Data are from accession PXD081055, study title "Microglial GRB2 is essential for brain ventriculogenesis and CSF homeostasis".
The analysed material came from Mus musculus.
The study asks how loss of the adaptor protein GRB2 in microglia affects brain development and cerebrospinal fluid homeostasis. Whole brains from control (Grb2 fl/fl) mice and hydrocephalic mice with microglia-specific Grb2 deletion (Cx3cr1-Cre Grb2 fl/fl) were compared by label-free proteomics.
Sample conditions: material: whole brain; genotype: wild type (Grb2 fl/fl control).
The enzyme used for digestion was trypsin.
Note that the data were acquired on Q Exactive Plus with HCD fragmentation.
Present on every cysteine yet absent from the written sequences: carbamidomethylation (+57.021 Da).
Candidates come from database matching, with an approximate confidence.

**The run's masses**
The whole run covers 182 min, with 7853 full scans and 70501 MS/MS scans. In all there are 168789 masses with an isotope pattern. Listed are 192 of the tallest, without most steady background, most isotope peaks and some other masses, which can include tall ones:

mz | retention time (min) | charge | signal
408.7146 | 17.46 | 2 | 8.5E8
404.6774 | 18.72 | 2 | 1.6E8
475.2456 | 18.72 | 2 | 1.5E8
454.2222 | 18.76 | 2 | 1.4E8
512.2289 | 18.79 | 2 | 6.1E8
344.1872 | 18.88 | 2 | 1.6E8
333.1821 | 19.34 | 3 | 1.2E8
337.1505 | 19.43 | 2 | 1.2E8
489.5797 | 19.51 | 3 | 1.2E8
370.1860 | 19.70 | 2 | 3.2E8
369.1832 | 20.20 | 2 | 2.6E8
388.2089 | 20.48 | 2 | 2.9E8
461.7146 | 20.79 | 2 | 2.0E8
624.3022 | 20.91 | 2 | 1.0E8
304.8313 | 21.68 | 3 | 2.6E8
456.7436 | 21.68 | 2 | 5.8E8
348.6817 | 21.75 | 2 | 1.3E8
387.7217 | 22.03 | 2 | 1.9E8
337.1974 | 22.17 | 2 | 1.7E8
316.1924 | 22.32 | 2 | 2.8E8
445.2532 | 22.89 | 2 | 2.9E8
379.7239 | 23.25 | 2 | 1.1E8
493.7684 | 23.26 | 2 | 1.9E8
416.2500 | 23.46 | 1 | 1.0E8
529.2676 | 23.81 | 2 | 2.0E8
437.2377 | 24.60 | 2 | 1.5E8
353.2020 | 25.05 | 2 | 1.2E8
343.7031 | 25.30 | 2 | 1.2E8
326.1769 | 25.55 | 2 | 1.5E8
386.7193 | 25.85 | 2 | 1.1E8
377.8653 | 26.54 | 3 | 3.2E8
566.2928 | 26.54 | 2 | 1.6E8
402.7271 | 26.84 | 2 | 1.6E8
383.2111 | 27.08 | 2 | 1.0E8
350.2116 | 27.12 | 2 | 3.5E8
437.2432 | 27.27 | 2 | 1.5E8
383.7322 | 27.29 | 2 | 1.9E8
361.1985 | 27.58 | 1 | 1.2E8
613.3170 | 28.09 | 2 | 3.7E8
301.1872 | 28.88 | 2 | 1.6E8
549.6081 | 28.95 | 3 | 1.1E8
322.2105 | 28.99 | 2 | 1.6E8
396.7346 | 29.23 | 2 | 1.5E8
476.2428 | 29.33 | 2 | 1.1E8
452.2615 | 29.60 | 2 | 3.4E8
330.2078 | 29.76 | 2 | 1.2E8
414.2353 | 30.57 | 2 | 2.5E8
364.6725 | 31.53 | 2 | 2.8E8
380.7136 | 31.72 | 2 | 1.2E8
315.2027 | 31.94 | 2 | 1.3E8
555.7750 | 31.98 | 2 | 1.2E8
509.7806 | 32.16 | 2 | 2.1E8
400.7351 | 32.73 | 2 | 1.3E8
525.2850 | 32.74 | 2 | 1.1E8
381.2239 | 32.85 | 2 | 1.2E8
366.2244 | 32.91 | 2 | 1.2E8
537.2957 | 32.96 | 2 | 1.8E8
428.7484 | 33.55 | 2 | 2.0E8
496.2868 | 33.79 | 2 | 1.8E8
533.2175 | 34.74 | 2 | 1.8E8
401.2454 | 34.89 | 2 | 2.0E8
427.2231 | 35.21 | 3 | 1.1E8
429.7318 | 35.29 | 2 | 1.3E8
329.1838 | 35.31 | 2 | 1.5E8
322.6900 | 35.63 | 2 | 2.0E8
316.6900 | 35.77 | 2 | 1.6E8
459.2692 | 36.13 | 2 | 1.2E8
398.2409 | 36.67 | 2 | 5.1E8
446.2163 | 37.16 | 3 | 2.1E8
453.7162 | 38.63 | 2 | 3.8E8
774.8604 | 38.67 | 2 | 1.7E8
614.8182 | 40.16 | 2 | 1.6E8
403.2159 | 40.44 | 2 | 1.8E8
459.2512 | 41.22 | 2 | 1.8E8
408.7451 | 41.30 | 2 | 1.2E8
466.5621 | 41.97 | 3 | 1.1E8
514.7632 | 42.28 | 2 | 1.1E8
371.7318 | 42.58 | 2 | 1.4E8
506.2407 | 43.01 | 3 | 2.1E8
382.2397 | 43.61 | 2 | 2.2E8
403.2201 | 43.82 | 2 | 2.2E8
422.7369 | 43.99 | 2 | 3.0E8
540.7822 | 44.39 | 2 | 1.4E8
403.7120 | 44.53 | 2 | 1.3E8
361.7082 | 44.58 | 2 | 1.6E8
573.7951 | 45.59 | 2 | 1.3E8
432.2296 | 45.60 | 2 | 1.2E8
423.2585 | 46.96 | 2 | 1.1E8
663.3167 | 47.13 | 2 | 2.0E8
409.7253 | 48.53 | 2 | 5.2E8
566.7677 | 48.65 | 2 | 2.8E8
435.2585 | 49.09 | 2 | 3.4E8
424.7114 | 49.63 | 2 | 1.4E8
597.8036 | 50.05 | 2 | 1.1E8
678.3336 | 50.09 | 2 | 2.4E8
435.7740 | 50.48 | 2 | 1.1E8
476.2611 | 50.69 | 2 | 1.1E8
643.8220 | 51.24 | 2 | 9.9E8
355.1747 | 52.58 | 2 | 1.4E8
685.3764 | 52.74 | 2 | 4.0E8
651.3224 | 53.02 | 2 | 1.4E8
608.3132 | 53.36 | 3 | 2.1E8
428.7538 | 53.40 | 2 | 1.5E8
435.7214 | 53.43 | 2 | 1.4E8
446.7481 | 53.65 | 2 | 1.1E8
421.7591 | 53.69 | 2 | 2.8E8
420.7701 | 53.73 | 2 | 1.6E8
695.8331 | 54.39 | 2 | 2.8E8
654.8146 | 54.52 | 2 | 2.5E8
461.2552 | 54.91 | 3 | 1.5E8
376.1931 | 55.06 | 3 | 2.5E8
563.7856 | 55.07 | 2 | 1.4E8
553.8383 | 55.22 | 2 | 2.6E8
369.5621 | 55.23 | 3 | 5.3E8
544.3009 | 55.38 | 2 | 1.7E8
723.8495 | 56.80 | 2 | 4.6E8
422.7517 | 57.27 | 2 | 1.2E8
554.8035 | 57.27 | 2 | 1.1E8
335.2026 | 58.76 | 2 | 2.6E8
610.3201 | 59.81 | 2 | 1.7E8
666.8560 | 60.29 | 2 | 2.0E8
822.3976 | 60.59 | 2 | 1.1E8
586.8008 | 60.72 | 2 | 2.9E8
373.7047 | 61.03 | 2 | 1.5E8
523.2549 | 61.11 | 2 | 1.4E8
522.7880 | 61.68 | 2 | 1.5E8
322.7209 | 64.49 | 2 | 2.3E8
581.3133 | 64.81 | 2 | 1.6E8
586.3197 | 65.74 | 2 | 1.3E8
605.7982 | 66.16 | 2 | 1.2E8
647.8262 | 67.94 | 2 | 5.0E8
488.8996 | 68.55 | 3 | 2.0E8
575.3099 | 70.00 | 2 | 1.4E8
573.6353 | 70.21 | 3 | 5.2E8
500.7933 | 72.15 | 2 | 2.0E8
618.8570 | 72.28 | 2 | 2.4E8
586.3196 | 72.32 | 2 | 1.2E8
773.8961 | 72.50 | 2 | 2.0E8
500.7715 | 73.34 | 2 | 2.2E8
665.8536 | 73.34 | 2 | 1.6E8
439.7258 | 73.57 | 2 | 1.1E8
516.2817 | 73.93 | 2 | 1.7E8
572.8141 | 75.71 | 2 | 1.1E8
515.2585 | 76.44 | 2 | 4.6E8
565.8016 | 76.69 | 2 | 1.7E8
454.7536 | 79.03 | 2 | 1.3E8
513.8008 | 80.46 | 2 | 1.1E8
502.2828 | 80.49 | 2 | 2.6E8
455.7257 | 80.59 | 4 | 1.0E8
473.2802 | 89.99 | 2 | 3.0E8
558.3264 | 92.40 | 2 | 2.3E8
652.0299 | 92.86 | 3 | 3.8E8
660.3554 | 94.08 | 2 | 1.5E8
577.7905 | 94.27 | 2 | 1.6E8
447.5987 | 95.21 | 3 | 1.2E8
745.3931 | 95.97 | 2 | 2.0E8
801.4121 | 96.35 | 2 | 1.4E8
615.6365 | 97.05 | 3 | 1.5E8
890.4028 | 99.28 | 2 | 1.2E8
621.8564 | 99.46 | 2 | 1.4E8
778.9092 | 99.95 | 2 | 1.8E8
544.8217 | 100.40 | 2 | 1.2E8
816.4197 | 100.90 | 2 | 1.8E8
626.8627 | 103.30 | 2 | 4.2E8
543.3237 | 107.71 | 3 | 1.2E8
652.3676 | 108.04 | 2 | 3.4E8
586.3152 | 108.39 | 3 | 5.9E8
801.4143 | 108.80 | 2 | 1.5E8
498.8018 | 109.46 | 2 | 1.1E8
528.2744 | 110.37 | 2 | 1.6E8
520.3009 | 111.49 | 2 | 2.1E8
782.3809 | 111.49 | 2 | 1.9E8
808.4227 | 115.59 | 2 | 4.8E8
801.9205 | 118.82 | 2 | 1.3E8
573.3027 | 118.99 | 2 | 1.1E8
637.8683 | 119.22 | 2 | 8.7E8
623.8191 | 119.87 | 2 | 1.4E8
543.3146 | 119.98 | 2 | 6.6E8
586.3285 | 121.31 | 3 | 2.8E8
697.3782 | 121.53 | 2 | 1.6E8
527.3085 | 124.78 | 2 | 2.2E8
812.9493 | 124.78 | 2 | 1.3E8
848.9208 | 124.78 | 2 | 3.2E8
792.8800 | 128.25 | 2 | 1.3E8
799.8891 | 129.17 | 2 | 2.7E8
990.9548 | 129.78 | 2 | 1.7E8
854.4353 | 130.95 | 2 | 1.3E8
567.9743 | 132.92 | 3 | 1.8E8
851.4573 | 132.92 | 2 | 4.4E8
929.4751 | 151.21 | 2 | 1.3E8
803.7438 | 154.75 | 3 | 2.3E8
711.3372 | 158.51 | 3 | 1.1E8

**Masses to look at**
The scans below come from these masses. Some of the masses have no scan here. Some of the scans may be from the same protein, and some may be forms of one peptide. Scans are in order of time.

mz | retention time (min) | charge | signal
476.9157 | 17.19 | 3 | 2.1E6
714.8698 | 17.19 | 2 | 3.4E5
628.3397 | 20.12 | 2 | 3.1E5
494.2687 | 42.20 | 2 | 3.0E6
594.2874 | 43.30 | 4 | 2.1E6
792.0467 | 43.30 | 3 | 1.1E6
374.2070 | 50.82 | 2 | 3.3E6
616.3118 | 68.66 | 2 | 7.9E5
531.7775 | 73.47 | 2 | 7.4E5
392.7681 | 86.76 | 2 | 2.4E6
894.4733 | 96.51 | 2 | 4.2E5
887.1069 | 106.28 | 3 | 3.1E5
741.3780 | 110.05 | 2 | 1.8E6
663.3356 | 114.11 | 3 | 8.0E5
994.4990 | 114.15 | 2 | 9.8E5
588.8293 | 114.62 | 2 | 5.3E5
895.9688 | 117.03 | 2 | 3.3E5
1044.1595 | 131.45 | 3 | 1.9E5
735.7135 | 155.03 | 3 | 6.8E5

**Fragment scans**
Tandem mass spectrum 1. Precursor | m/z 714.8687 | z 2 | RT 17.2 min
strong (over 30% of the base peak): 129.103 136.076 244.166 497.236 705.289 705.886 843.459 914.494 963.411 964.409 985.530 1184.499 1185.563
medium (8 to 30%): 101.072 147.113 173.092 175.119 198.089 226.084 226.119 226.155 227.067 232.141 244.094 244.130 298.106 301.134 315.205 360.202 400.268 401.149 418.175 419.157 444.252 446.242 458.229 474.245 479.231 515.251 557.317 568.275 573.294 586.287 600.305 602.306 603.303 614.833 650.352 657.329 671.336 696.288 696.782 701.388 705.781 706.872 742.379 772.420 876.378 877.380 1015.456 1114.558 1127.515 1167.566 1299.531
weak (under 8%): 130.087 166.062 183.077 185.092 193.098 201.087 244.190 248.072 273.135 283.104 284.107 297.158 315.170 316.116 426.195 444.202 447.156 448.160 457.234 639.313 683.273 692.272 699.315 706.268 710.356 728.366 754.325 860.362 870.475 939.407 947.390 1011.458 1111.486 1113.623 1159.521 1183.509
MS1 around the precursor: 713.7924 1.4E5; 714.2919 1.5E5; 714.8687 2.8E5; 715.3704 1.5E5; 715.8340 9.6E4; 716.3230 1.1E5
ID: EADKAAAAKEEAPK (confidence 0.99)
Matched peaks:
129.103 y_1-H2O
130.087 y_1-NH3
147.113 y_1
173.092 a_2
183.077 b_2-H2O
201.087 b_2
226.155 y_2-H2O
244.166 y_2
298.106 b_3-H2O
315.170 internal ADK
315.205 y_3
316.116 b_3
426.195 b_4-H2O
444.202 b_4
444.252 y_4
458.229 internal AKEE
497.236 b_5-H2O
515.251 b_5
557.317 y_11++
568.275 b_6-H2O
573.294 y_5
586.287 b_6
614.833 y_12++
639.313 b_7-H2O
650.352 y_13++
657.329 b_7
701.388 y_6
710.356 b_8-H2O
728.366 b_8
772.420 y_7
843.459 y_8
914.494 y_9
985.530 y_10
1113.623 y_11
1114.558 b_11
1167.566 b_12-H2O
1185.563 b_12
Another precursor seems to contribute: QDGYSCNQNQGR (2+), giving y_1 175.119, y_2 232.141, b_2 244.094, y_3 360.202, y_4 474.245, y_5 602.306, y_7 876.378, y_8 963.411

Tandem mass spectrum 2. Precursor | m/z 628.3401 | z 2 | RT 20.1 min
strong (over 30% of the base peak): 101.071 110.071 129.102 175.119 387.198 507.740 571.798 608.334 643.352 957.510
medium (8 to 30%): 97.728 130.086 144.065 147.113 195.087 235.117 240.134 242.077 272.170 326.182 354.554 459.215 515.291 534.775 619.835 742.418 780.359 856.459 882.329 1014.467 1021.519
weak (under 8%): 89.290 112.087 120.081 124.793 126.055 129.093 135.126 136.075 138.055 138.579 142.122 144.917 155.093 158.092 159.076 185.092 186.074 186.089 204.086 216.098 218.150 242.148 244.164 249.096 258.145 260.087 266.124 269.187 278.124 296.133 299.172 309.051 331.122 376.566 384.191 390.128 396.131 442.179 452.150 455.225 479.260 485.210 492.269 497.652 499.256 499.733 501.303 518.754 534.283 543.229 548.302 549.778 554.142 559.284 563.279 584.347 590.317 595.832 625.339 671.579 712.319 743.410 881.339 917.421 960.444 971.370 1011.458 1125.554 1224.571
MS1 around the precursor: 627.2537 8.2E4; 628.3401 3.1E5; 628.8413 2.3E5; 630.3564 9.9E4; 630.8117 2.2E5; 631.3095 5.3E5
ID: IGQTNVQKPDR (confidence 0.99)
Matched peaks:
101.071 immonium Q
112.087 immonium R-NH3
158.092 y_1-NH3
175.119 y_1
299.172 b_3
387.198 y_3
479.260 y_8++
515.291 y_4
534.283 y_9-H2O++
534.775 y_9-NH3++
563.279 y_10-NH3++
571.798 y_10++
625.339 y_5-H2O
643.352 y_5
742.418 y_6
856.459 y_7
957.510 y_8
1125.554 y_10-NH3

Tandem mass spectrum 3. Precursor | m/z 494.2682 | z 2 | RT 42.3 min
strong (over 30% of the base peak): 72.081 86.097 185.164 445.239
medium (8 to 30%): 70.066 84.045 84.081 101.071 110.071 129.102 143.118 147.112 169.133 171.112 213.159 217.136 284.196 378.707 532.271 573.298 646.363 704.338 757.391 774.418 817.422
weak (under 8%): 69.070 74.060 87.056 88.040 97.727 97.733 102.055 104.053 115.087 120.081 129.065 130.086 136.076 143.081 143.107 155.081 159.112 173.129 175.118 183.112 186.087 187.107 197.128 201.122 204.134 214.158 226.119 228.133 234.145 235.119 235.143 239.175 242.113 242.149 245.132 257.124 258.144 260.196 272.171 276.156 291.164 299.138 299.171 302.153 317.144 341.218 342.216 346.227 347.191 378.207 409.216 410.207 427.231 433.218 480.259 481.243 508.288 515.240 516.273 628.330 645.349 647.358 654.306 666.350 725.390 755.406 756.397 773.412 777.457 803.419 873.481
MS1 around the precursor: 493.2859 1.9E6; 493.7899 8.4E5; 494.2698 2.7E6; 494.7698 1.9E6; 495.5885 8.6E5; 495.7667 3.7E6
ID: AVIMGAPGSGK (confidence 0.99)
Matched peaks:
70.066 immonium P
72.081 immonium V
84.081 immonium K-NH3
86.097 immonium L/I
101.071 internal GA-CO
104.053 immonium M
129.065 internal GA
129.102 y_1-H2O
130.086 y_1-NH3
143.118 a_2
147.112 y_1
155.081 internal PG
171.112 b_2
185.164 internal VI-CO
187.107 y_2-NH3
204.134 y_2
213.159 internal VI
217.136 internal IM-CO
226.119 internal GAP
242.113 internal PGS
245.132 internal IM
284.196 b_3
291.164 y_3
302.153 internal IMG
409.216 y_9++
427.231 y_5-H2O
445.239 y_5
516.273 y_6
573.298 y_7
704.338 y_8
817.422 y_9

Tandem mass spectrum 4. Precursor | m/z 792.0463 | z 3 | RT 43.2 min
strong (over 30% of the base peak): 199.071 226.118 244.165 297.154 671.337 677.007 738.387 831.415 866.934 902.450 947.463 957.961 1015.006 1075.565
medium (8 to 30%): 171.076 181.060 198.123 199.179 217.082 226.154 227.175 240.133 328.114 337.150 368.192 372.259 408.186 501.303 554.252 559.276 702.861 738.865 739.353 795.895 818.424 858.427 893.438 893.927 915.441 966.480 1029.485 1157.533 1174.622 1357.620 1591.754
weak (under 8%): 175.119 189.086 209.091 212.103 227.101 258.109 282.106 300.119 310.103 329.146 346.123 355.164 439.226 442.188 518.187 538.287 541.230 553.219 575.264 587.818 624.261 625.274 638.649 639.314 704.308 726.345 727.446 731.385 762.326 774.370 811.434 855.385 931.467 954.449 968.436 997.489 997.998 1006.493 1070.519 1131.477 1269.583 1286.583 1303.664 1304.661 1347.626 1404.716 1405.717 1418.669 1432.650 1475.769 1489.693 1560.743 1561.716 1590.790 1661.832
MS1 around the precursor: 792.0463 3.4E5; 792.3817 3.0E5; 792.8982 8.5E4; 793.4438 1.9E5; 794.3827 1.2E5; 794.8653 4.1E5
ID: ESEPQAAADATEVKESTEEKPK (confidence 0.99)
Matched peaks:
189.086 a_2
198.123 internal PQ-CO
199.071 b_2-H2O
209.091 internal EP-H2O
217.082 b_2
226.118 internal PQ
226.154 y_2-H2O
227.101 internal EP
244.165 y_2
258.109 internal AAD
297.154 internal PQA
328.114 b_3-H2O
329.146 internal AAAD
346.123 b_3
368.192 internal PQAA
372.259 y_3
439.226 internal PQAAA
501.303 y_4
538.287 y_9++
553.219 b_5-H2O
554.252 internal PQAAAD
587.818 y_10++
624.261 b_6-H2O
677.007 y_19+++
702.861 y_12++
731.385 y_6
738.387 y_13++
795.895 y_14++
818.424 y_7
831.415 y_15++
858.427 y_16-NH3++
866.934 y_16++
893.438 y_17-H2O++
893.927 y_17-NH3++
902.450 y_17++
947.463 y_8
957.961 y_18-NH3++
966.480 y_18++
1006.493 y_19-NH3++
1015.006 y_19++
1070.519 y_20-H2O++
1075.565 y_9
1174.622 y_10
1303.664 y_11
1304.661 y_11 isotope
1404.716 y_12
1405.717 y_12 isotope
1475.769 y_13
1590.790 y_14
1661.832 y_15
Another precursor seems to contribute: IIAEGANGPTTPEADK (2+), giving b_2 227.175, y_9 915.441, y_10 1029.485, y_12 1157.533, y_13 1286.583, y_14 1357.620

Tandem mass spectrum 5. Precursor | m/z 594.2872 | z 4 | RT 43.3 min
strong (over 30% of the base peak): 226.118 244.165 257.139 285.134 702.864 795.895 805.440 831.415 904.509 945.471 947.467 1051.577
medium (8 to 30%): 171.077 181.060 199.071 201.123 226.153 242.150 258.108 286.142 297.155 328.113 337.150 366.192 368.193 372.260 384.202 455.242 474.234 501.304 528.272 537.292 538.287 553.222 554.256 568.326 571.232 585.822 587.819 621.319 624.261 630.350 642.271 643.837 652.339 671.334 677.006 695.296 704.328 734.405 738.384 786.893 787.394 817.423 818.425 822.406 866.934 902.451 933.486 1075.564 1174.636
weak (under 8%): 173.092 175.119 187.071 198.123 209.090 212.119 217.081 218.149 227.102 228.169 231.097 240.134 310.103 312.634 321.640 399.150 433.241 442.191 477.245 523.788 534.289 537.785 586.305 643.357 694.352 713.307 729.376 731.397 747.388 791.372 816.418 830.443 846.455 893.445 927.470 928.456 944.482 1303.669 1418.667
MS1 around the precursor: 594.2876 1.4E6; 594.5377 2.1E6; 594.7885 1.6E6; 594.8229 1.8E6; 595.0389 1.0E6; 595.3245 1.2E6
The same neutral mass as scan 4, in a different charge state and at about the same time. The peaks in common include that scan's y_11, y_12++, y_13++, y_14++, y_15++, y_16++, y_17++ and y_19+++.
ID: ESEPQAAADATEVKESTEEKPK (confidence 0.99)
Matched peaks:
173.092 internal AT
187.071 internal AD
198.123 internal PQ-CO
199.071 b_2-H2O
209.090 internal EP-H2O
217.081 b_2
226.118 internal PQ
226.153 y_2-H2O
227.102 internal EP
228.169 internal VK
231.097 internal TE
242.150 y_4-H2O++
244.165 y_2
258.108 internal AAD
297.155 internal PQA
328.113 b_3-H2O
368.193 internal PQAA
372.260 y_3
442.191 internal SEPQ
474.234 y_8++
501.304 y_4
538.287 y_9++
553.222 b_5-H2O
554.256 internal PQAAAD
571.232 b_5
587.819 y_10++
624.261 b_6-H2O
630.350 y_5
642.271 b_6
652.339 y_11++
677.006 y_19+++
694.352 y_12-NH3++
695.296 b_7-H2O
702.864 y_12++
713.307 b_7
729.376 y_13-H2O++
731.397 y_6
738.384 y_13++
786.893 y_14-H2O++
787.394 y_14-H2O++ isotope
795.895 y_14++
818.425 y_7
822.406 y_15-H2O++
831.415 y_15++
866.934 y_16++
893.445 y_17-H2O++
902.451 y_17++
947.467 y_8
1075.564 y_9
1174.636 y_10
1303.669 y_11
Another precursor seems to contribute: HFVALSTNTAK (2+), giving y_2 218.149, b_2 285.134, b_3 384.202, y_4 433.241, b_4 455.242, y_5 534.289, b_5 568.326, y_6 621.319, y_7 734.405, y_8 805.440, y_9 904.509, y_10 1051.577

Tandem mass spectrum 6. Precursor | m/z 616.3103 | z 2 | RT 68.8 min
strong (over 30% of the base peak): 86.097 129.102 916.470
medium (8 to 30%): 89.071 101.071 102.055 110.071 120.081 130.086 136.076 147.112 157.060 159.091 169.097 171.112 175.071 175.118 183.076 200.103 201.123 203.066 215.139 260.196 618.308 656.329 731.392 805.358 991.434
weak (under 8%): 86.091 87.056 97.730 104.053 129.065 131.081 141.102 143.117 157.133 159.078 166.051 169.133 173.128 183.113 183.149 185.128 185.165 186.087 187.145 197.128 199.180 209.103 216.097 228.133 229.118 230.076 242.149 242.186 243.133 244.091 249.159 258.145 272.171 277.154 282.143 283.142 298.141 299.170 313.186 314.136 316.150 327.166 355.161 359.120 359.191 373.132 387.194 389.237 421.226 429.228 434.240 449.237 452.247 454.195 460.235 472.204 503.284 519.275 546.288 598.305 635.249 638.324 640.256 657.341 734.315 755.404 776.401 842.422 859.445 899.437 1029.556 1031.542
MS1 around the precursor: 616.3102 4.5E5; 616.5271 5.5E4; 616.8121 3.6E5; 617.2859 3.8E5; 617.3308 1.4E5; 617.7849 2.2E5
ID: SDLGQLDNEIK (confidence 0.99)
Matched peaks:
86.097 immonium L/I
87.056 immonium N
101.071 immonium Q
102.055 immonium E
129.102 y_1-H2O
130.086 y_1-NH3
147.112 y_1
175.071 a_2
203.066 b_2
242.186 y_2-H2O
260.196 y_2
298.141 b_3-H2O
299.170 internal LGQ
316.150 b_3
355.161 b_4-H2O
359.120 internal DNE
389.237 y_3
421.226 y_7-H2O++
472.204 internal LDNE
503.284 y_4
618.308 y_5
731.392 y_6
842.422 y_7-NH3
859.445 y_7
899.437 y_8-NH3
916.470 y_8
1029.556 y_9
Another precursor seems to contribute: LEWAVDDEEK (2+), giving b_2 243.133, y_5 635.249, y_6 734.315, y_7 805.358, y_8 991.434

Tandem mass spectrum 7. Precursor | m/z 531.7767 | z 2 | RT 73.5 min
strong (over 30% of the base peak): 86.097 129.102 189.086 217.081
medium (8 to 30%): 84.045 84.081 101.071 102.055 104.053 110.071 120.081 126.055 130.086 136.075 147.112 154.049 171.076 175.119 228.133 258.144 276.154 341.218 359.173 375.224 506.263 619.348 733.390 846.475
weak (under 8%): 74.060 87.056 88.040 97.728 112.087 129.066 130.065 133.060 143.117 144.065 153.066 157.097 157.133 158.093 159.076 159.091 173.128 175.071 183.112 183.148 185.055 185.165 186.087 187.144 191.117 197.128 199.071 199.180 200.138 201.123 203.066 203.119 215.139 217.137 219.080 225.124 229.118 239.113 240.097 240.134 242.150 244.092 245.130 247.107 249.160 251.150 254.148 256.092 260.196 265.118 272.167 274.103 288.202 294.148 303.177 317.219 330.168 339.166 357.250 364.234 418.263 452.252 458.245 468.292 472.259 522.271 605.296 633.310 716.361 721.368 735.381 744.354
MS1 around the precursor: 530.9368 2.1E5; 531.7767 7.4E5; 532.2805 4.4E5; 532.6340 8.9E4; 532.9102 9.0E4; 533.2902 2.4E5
ID: SELNLMVEK (confidence 0.99)
Matched peaks:
84.045 immonium E-H2O
84.081 immonium K-NH3
86.097 immonium L/I
87.056 immonium N
102.055 immonium E
104.053 immonium M
129.102 y_1-H2O
130.086 y_1-NH3
147.112 y_1
189.086 a_2
199.071 b_2-H2O
200.138 internal LN-CO
201.123 internal VE-CO
217.081 b_2
217.137 internal LM-CO
228.133 internal LN
229.118 internal VE
245.130 internal LM
258.144 y_2-H2O
276.154 y_2
330.168 b_3
341.218 internal LNL
359.173 internal NLM
375.224 y_3
458.245 internal NLMV
472.259 internal LNLM
506.263 y_4
619.348 y_5
716.361 y_6-NH3
733.390 y_6
846.475 y_7

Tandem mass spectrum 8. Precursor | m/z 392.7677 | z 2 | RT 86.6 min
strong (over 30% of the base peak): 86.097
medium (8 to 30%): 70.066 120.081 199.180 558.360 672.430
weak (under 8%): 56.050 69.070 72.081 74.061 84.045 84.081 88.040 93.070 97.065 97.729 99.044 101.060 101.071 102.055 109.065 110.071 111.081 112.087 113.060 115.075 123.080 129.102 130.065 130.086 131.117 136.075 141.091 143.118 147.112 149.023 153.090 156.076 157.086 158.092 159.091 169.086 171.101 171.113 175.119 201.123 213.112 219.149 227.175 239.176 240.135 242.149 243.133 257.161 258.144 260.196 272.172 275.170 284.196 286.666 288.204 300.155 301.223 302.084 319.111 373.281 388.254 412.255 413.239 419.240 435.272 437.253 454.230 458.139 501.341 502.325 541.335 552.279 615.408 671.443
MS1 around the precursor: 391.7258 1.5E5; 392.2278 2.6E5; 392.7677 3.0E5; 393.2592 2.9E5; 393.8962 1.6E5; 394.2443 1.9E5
ID: LLGLLQK (confidence 0.98)
Matched peaks:
84.045 immonium Q-NH3
84.081 immonium K-NH3
86.097 immonium L/I
101.071 immonium Q
129.102 y_1-H2O
130.086 y_1-NH3
143.118 internal LG-CO
147.112 y_1
171.113 internal LG
199.180 a_2
227.175 b_2
242.149 internal LQ
257.161 y_2-H2O
258.144 y_2-NH3
275.170 y_2
284.196 b_3
388.254 y_3
412.255 internal GLLQ
501.341 y_4
541.335 y_5-NH3
558.360 y_5
671.443 y_6

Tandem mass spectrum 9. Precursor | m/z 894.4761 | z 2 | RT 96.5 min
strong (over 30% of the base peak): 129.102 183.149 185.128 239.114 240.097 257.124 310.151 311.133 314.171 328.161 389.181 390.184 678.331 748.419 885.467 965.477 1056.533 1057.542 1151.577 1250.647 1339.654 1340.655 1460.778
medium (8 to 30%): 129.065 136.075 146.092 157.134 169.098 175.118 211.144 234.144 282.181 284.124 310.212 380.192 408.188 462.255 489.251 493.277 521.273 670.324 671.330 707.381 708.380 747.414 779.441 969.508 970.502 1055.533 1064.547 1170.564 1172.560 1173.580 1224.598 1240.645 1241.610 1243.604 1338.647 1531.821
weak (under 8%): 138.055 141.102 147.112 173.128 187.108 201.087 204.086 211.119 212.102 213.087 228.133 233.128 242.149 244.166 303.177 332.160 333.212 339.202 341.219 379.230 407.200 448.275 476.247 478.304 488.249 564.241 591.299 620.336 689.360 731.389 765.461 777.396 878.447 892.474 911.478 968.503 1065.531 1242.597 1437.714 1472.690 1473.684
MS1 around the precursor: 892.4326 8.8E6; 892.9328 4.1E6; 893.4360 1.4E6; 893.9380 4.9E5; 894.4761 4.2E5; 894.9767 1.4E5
ID: QQAPLVSVSTVSEEVSK (confidence 0.99)
Matched peaks:
129.102 y_1-H2O
147.112 y_1
234.144 y_2
239.114 b_2-H2O
240.097 b_2-NH3
257.124 b_2
282.181 internal APL
310.151 b_3-H2O
310.212 internal PLV
311.133 b_3-NH3
328.161 b_3
333.212 y_3
407.200 b_4-H2O
408.188 b_4-NH3
462.255 y_4
521.273 b_5-NH3
591.299 y_5
620.336 b_6-NH3
678.331 y_6
777.396 y_7
878.447 y_8
885.467 p-H2O++
965.477 y_9
1064.547 y_10
1151.577 y_11
1250.647 y_12
1437.714 b_14-H2O
1460.778 y_14
1531.821 y_15

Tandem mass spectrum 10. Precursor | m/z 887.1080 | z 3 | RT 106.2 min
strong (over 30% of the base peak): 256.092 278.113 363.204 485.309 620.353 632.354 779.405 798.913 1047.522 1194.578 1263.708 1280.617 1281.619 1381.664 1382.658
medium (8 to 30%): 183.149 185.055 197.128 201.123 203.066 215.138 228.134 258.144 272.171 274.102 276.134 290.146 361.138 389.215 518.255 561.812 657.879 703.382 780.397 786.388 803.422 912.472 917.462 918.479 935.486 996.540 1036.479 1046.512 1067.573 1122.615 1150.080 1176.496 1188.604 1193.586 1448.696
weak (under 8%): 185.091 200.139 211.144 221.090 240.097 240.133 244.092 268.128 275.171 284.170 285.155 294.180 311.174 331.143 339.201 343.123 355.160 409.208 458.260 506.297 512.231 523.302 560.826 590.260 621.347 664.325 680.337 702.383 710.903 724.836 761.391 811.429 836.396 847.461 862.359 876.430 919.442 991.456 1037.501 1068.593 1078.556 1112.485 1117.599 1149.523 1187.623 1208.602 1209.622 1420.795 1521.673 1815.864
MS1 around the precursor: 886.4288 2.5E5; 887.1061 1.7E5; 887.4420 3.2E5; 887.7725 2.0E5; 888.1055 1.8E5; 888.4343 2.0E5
ID: DSASPSTSSFCLGVPVATSSHVPIQK (confidence 0.90)
Matched peaks:
185.055 b_2-H2O
203.066 b_2
256.092 b_3-H2O
258.144 y_2-NH3
274.102 b_3
275.171 y_2
331.143 internal CLG
339.201 internal PIQ
343.123 b_4-H2O
361.138 b_4
485.309 y_4
632.354 y_12++
996.540 y_9
1067.573 y_10
1150.080 y_22++
1193.586 y_23++
1263.708 y_12

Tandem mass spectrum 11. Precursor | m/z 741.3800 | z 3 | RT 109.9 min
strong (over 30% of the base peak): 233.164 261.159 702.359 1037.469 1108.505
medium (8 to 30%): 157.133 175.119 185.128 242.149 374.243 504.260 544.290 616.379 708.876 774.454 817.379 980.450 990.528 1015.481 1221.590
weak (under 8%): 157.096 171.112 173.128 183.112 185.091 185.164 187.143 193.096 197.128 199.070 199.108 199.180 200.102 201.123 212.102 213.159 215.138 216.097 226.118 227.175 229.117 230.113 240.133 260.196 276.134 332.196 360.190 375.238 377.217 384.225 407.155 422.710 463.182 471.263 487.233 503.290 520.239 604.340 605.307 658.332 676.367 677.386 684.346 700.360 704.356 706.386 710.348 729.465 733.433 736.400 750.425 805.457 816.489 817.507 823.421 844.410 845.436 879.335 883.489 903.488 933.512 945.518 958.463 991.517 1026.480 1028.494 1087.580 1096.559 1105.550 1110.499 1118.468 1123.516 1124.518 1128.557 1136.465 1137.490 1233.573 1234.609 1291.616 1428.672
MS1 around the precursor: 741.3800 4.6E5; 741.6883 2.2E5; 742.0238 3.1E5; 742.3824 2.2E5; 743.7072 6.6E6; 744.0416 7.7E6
ID: AIAQSQSVQESM[Oxidation]ESLLQSIR isolated at M+1 (confidence 0.65); else something unlisted (confidence 0.35)
Matched peaks:
157.133 a_2
175.119 y_1
185.128 b_2
375.238 y_3
384.225 b_4
471.263 b_5
503.290 y_4
616.379 y_5
710.348 y_12-NH3++
729.465 y_6
816.489 y_7
945.518 y_8
1291.616 y_11-NH3

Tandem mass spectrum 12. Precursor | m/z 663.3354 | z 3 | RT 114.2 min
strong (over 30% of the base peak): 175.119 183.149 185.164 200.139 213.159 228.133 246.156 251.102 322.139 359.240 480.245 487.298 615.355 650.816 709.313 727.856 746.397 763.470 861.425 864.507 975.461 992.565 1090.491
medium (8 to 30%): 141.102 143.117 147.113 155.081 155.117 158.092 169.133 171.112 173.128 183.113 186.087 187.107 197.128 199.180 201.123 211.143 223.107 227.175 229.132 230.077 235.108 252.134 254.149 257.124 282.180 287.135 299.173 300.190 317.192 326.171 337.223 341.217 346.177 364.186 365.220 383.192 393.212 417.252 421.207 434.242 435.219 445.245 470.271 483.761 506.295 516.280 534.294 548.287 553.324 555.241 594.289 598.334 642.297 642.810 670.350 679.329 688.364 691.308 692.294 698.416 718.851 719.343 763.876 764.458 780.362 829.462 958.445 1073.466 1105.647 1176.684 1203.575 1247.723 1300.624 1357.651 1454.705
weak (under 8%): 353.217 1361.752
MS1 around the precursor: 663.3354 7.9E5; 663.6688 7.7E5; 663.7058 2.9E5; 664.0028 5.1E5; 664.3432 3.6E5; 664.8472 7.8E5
ID: VLSYAPGPLDNDMQQLAR (confidence 0.99)
Matched peaks:
155.081 internal PG
158.092 y_1-NH3
173.128 internal LS-CO
175.119 y_1
183.113 internal LS-H2O
183.149 internal PL-CO
185.164 a_2
201.123 internal LS
211.143 internal PL
213.159 b_2
223.107 internal SY-CO
229.132 y_2-NH3
230.077 internal DN
235.108 internal YA
246.156 y_2
251.102 internal SY
252.134 internal PGP
257.124 internal QQ
282.180 b_3-H2O
300.190 b_3
322.139 internal SYA
326.171 internal PLD
346.177 internal LSY-H2O
359.240 y_3
364.186 internal LSY
365.220 internal PGPL
383.192 internal GPLD
445.245 b_4-H2O
470.271 y_4-NH3
480.245 internal PGPLD
487.298 y_4
506.295 a_5
516.280 b_5-H2O
534.294 b_5
555.241 internal PLDND
594.289 internal PGPLDN
598.334 y_5-NH3
615.355 y_5
650.816 y_11++
670.350 b_7-H2O
679.329 y_12++
688.364 b_7
718.851 y_13-H2O++
719.343 y_13-NH3++
727.856 y_13++
746.397 y_6
861.425 y_7
958.445 y_8-NH3
975.461 y_8
1073.466 y_9-NH3
1090.491 y_9
1203.575 y_10
1300.624 y_11
1357.651 y_12
1454.705 y_13

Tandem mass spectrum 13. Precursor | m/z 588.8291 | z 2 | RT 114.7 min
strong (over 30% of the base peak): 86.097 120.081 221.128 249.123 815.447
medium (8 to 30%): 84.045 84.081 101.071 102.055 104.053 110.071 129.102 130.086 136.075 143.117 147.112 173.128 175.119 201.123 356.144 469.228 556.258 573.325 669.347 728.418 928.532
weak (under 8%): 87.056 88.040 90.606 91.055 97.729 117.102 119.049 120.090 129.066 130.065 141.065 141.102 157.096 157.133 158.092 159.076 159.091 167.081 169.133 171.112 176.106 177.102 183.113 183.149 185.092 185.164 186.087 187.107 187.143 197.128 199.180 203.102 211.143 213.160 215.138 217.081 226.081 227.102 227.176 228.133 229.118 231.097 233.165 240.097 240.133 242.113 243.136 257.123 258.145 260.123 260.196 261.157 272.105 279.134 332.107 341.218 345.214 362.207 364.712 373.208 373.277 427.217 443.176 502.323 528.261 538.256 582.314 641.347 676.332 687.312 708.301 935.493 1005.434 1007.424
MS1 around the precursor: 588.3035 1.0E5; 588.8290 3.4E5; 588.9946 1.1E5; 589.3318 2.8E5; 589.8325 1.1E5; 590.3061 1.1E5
ID: TFISPEELIK (confidence 0.99)
Matched peaks:
84.045 immonium E-H2O
84.081 immonium K-NH3
86.097 immonium L/I
102.055 immonium E
120.081 immonium F
129.102 y_1-H2O
130.086 y_1-NH3
147.112 y_1
157.096 internal SP-CO
167.081 internal SP-H2O
173.128 internal IS-CO
183.113 internal IS-H2O
185.092 internal SP
199.180 internal LI-CO
201.123 internal IS
221.128 a_2
227.102 internal PE
227.176 internal LI
233.165 internal FI-CO
249.123 b_2
260.196 y_2
261.157 internal FI
356.144 internal PEE
362.207 b_3
364.712 y_6++
373.277 y_3
427.217 internal ISPE
443.176 internal SPEE
469.228 internal PEEL
502.323 y_4
582.314 internal PEELI
728.418 y_6
815.447 y_7
928.532 y_8

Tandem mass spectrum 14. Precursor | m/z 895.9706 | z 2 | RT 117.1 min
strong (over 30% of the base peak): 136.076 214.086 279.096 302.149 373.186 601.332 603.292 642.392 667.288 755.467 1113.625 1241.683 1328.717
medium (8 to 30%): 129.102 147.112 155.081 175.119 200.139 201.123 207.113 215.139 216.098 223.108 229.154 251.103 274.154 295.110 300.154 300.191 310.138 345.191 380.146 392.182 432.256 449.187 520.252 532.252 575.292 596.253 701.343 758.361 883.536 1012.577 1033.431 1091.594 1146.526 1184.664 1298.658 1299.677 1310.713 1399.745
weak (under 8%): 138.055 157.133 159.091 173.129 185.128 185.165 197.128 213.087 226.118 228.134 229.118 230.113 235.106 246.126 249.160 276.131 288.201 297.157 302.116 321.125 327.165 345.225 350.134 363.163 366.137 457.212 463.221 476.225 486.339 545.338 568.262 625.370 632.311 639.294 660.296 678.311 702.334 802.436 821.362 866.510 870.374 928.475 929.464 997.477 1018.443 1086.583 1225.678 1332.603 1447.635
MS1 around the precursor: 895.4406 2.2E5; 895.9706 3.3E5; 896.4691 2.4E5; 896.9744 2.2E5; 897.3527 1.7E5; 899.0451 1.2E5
ID: YDLASGATEQLPLSGLR (confidence 0.99)
Matched peaks:
136.076 immonium Y
175.119 y_1
216.098 internal ASG
230.113 internal GAT
251.103 a_2
279.096 b_2
288.201 y_2
300.154 internal DLA
345.225 y_3
392.182 b_3
432.256 y_4
463.221 b_4
545.338 y_5
625.370 y_6-NH3
642.392 y_6
660.296 b_7-H2O
678.311 b_7
866.510 y_8-NH3
883.536 y_8
1012.577 y_9
1018.443 b_10-H2O
1113.625 y_10
1184.664 y_11
1241.683 y_12
1310.713 y_13-H2O
1328.717 y_13
1399.745 y_14

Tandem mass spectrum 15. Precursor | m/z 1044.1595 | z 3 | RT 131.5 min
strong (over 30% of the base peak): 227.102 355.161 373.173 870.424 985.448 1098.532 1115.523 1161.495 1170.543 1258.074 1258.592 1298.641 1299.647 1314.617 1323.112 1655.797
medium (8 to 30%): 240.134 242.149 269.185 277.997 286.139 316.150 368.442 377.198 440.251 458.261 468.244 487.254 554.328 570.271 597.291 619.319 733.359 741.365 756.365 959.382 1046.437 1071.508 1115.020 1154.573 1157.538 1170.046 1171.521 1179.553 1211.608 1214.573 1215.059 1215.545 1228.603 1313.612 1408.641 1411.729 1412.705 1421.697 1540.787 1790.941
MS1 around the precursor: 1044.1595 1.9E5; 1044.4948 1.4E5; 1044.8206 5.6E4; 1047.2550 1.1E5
ID: SLDGLESAQSEEEVDELSLIDHNEIMAR isolated at M+1 (confidence 0.90); else SLDGLESAQ[Deamidated]SEEEVDELSLIDHNEIMAR (confidence 0.05)
Either deamidation, or the instrument picked a heavier isotope.
Matched peaks for the first candidate:
286.139 internal LDG
316.150 b_3
355.161 b_4-H2O
373.173 b_4
377.198 y_3
468.244 b_5-H2O
597.291 b_6-H2O
619.319 y_5
733.359 y_6
870.424 y_7
985.448 y_8
1071.508 y_18++
1098.532 y_9
1115.020 y_19++
1115.523 y_19++ isotope
1170.046 y_20-H2O++
1170.543 y_20-NH3++
1211.608 y_10
1214.573 y_21++
1258.074 y_22++
1298.641 y_11
1299.647 y_11 isotope
1313.612 y_23-H2O++
1411.729 y_12
1540.787 y_13
1655.797 y_14

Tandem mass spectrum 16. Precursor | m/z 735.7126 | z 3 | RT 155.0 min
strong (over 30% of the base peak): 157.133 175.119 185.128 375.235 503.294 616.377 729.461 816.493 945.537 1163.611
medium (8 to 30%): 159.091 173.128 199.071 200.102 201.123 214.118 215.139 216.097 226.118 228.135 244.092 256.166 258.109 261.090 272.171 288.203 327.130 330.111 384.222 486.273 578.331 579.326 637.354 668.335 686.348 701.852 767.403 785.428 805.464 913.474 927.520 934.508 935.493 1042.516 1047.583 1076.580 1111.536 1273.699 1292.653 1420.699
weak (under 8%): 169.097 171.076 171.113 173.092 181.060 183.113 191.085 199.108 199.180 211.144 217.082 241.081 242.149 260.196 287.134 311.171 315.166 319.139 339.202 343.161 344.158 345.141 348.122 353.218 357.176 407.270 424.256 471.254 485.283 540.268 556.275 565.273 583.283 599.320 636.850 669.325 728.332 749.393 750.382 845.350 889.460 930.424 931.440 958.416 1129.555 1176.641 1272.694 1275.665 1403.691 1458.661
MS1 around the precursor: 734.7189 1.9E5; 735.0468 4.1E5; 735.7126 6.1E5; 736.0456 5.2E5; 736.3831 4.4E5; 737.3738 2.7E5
ID: AIAQSQSVQESMESLLQSIR (confidence 0.99)
Matched peaks:
157.133 a_2
173.128 internal SL-CO
175.119 y_1
183.113 internal SL-H2O
185.128 b_2
199.071 internal ES-H2O
200.102 internal AQ
201.123 internal SL
216.097 internal QS
217.082 internal ES
228.135 internal VQ
242.149 internal LQ
256.166 b_3
258.109 internal QE
261.090 internal ME
287.134 internal AQS
288.203 y_2
315.166 internal QSV
327.130 internal QES-H2O
330.111 internal ESM-H2O
344.158 internal QSQ
345.141 internal QES
348.122 internal ESM
357.176 internal VQE
375.235 y_3
384.222 b_4
471.254 b_5
485.283 y_4-H2O
503.294 y_4
599.320 b_6
616.377 y_5
668.335 b_7-H2O
669.325 b_7-NH3
686.348 b_7
701.852 y_12-H2O++
729.461 y_6
767.403 b_8-H2O
816.493 y_7
913.474 b_9
927.520 y_8-H2O
945.537 y_8
1042.516 b_10
1076.580 y_9
1111.536 b_11-H2O
1129.555 b_11
1163.611 y_10
1292.653 y_11
1403.691 y_12-NH3
1420.699 y_12
1458.661 b_14-H2O

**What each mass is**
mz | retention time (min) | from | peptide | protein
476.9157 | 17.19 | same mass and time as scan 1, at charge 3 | EADKAAAAKEEAPK | Basp1
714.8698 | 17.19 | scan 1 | EADKAAAAKEEAPK | Basp1
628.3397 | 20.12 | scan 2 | IGQTNVQKPDR | Osbpl6
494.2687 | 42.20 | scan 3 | AVIMGAPGSGK | Ak3
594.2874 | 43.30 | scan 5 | ESEPQAAADATEVKESTEEKPK | Basp1
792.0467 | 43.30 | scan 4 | ESEPQAAADATEVKESTEEKPK | Basp1
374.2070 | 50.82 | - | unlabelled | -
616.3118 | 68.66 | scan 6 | SDLGQLDNEIK | Macf1
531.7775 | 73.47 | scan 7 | SELNLMVEK | Macf1
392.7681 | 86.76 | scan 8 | LLGLLQK | Spr
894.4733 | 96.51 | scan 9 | QQAPLVSVSTVSEEVSK | Arfgef1
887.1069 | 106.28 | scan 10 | DSASPSTSSFCLGVPVATSSHVPIQK | Cul4b
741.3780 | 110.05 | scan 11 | AIAQSQSVQESM[Oxidation]ESLLQSIR isolated at M+1 (uncertain) | Macf1, if the peptide is right
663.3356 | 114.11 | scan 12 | VLSYAPGPLDNDMQQLAR | Spr
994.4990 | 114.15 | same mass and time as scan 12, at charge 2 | VLSYAPGPLDNDMQQLAR | Spr
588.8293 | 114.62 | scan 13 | TFISPEELIK | Rapgef1
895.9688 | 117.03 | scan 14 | YDLASGATEQLPLSGLR | Sorl1
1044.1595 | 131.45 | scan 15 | SLDGLESAQSEEEVDELSLIDHNEIMAR isolated at M+1 | Rapgef1
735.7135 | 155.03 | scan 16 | AIAQSQSVQESMESLLQSIR | Macf1

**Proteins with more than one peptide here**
- Scans 1, 4 and 5: 2 peptides of Brain acid soluble protein 1 (Basp1, Q91XV3). These scans cover residues 39-60 and 73-86 of its 226 residues.
- Scans 6, 7 and 16: 3 peptides of Microtubule-actin cross-linking factor 1, isoforms 1/2/3/4 (Macf1, Q9QXZ0). These scans cover residues 1133-1141, 4072-4091 and 4695-4705 of its 7354 residues. Scan 11 may belong here too.
- Scans 8 and 12: 2 peptides of Sepiapterin reductase (Spr, Q64105). These scans cover residues 194-211 and 242-248 of its 261 residues.
- Scans 13 and 15: 2 peptides of CRK SH3-binding GNRP (Rapgef1, Q3UHC1). These scans cover residues 799-826 and 872-881 of its 1224 residues.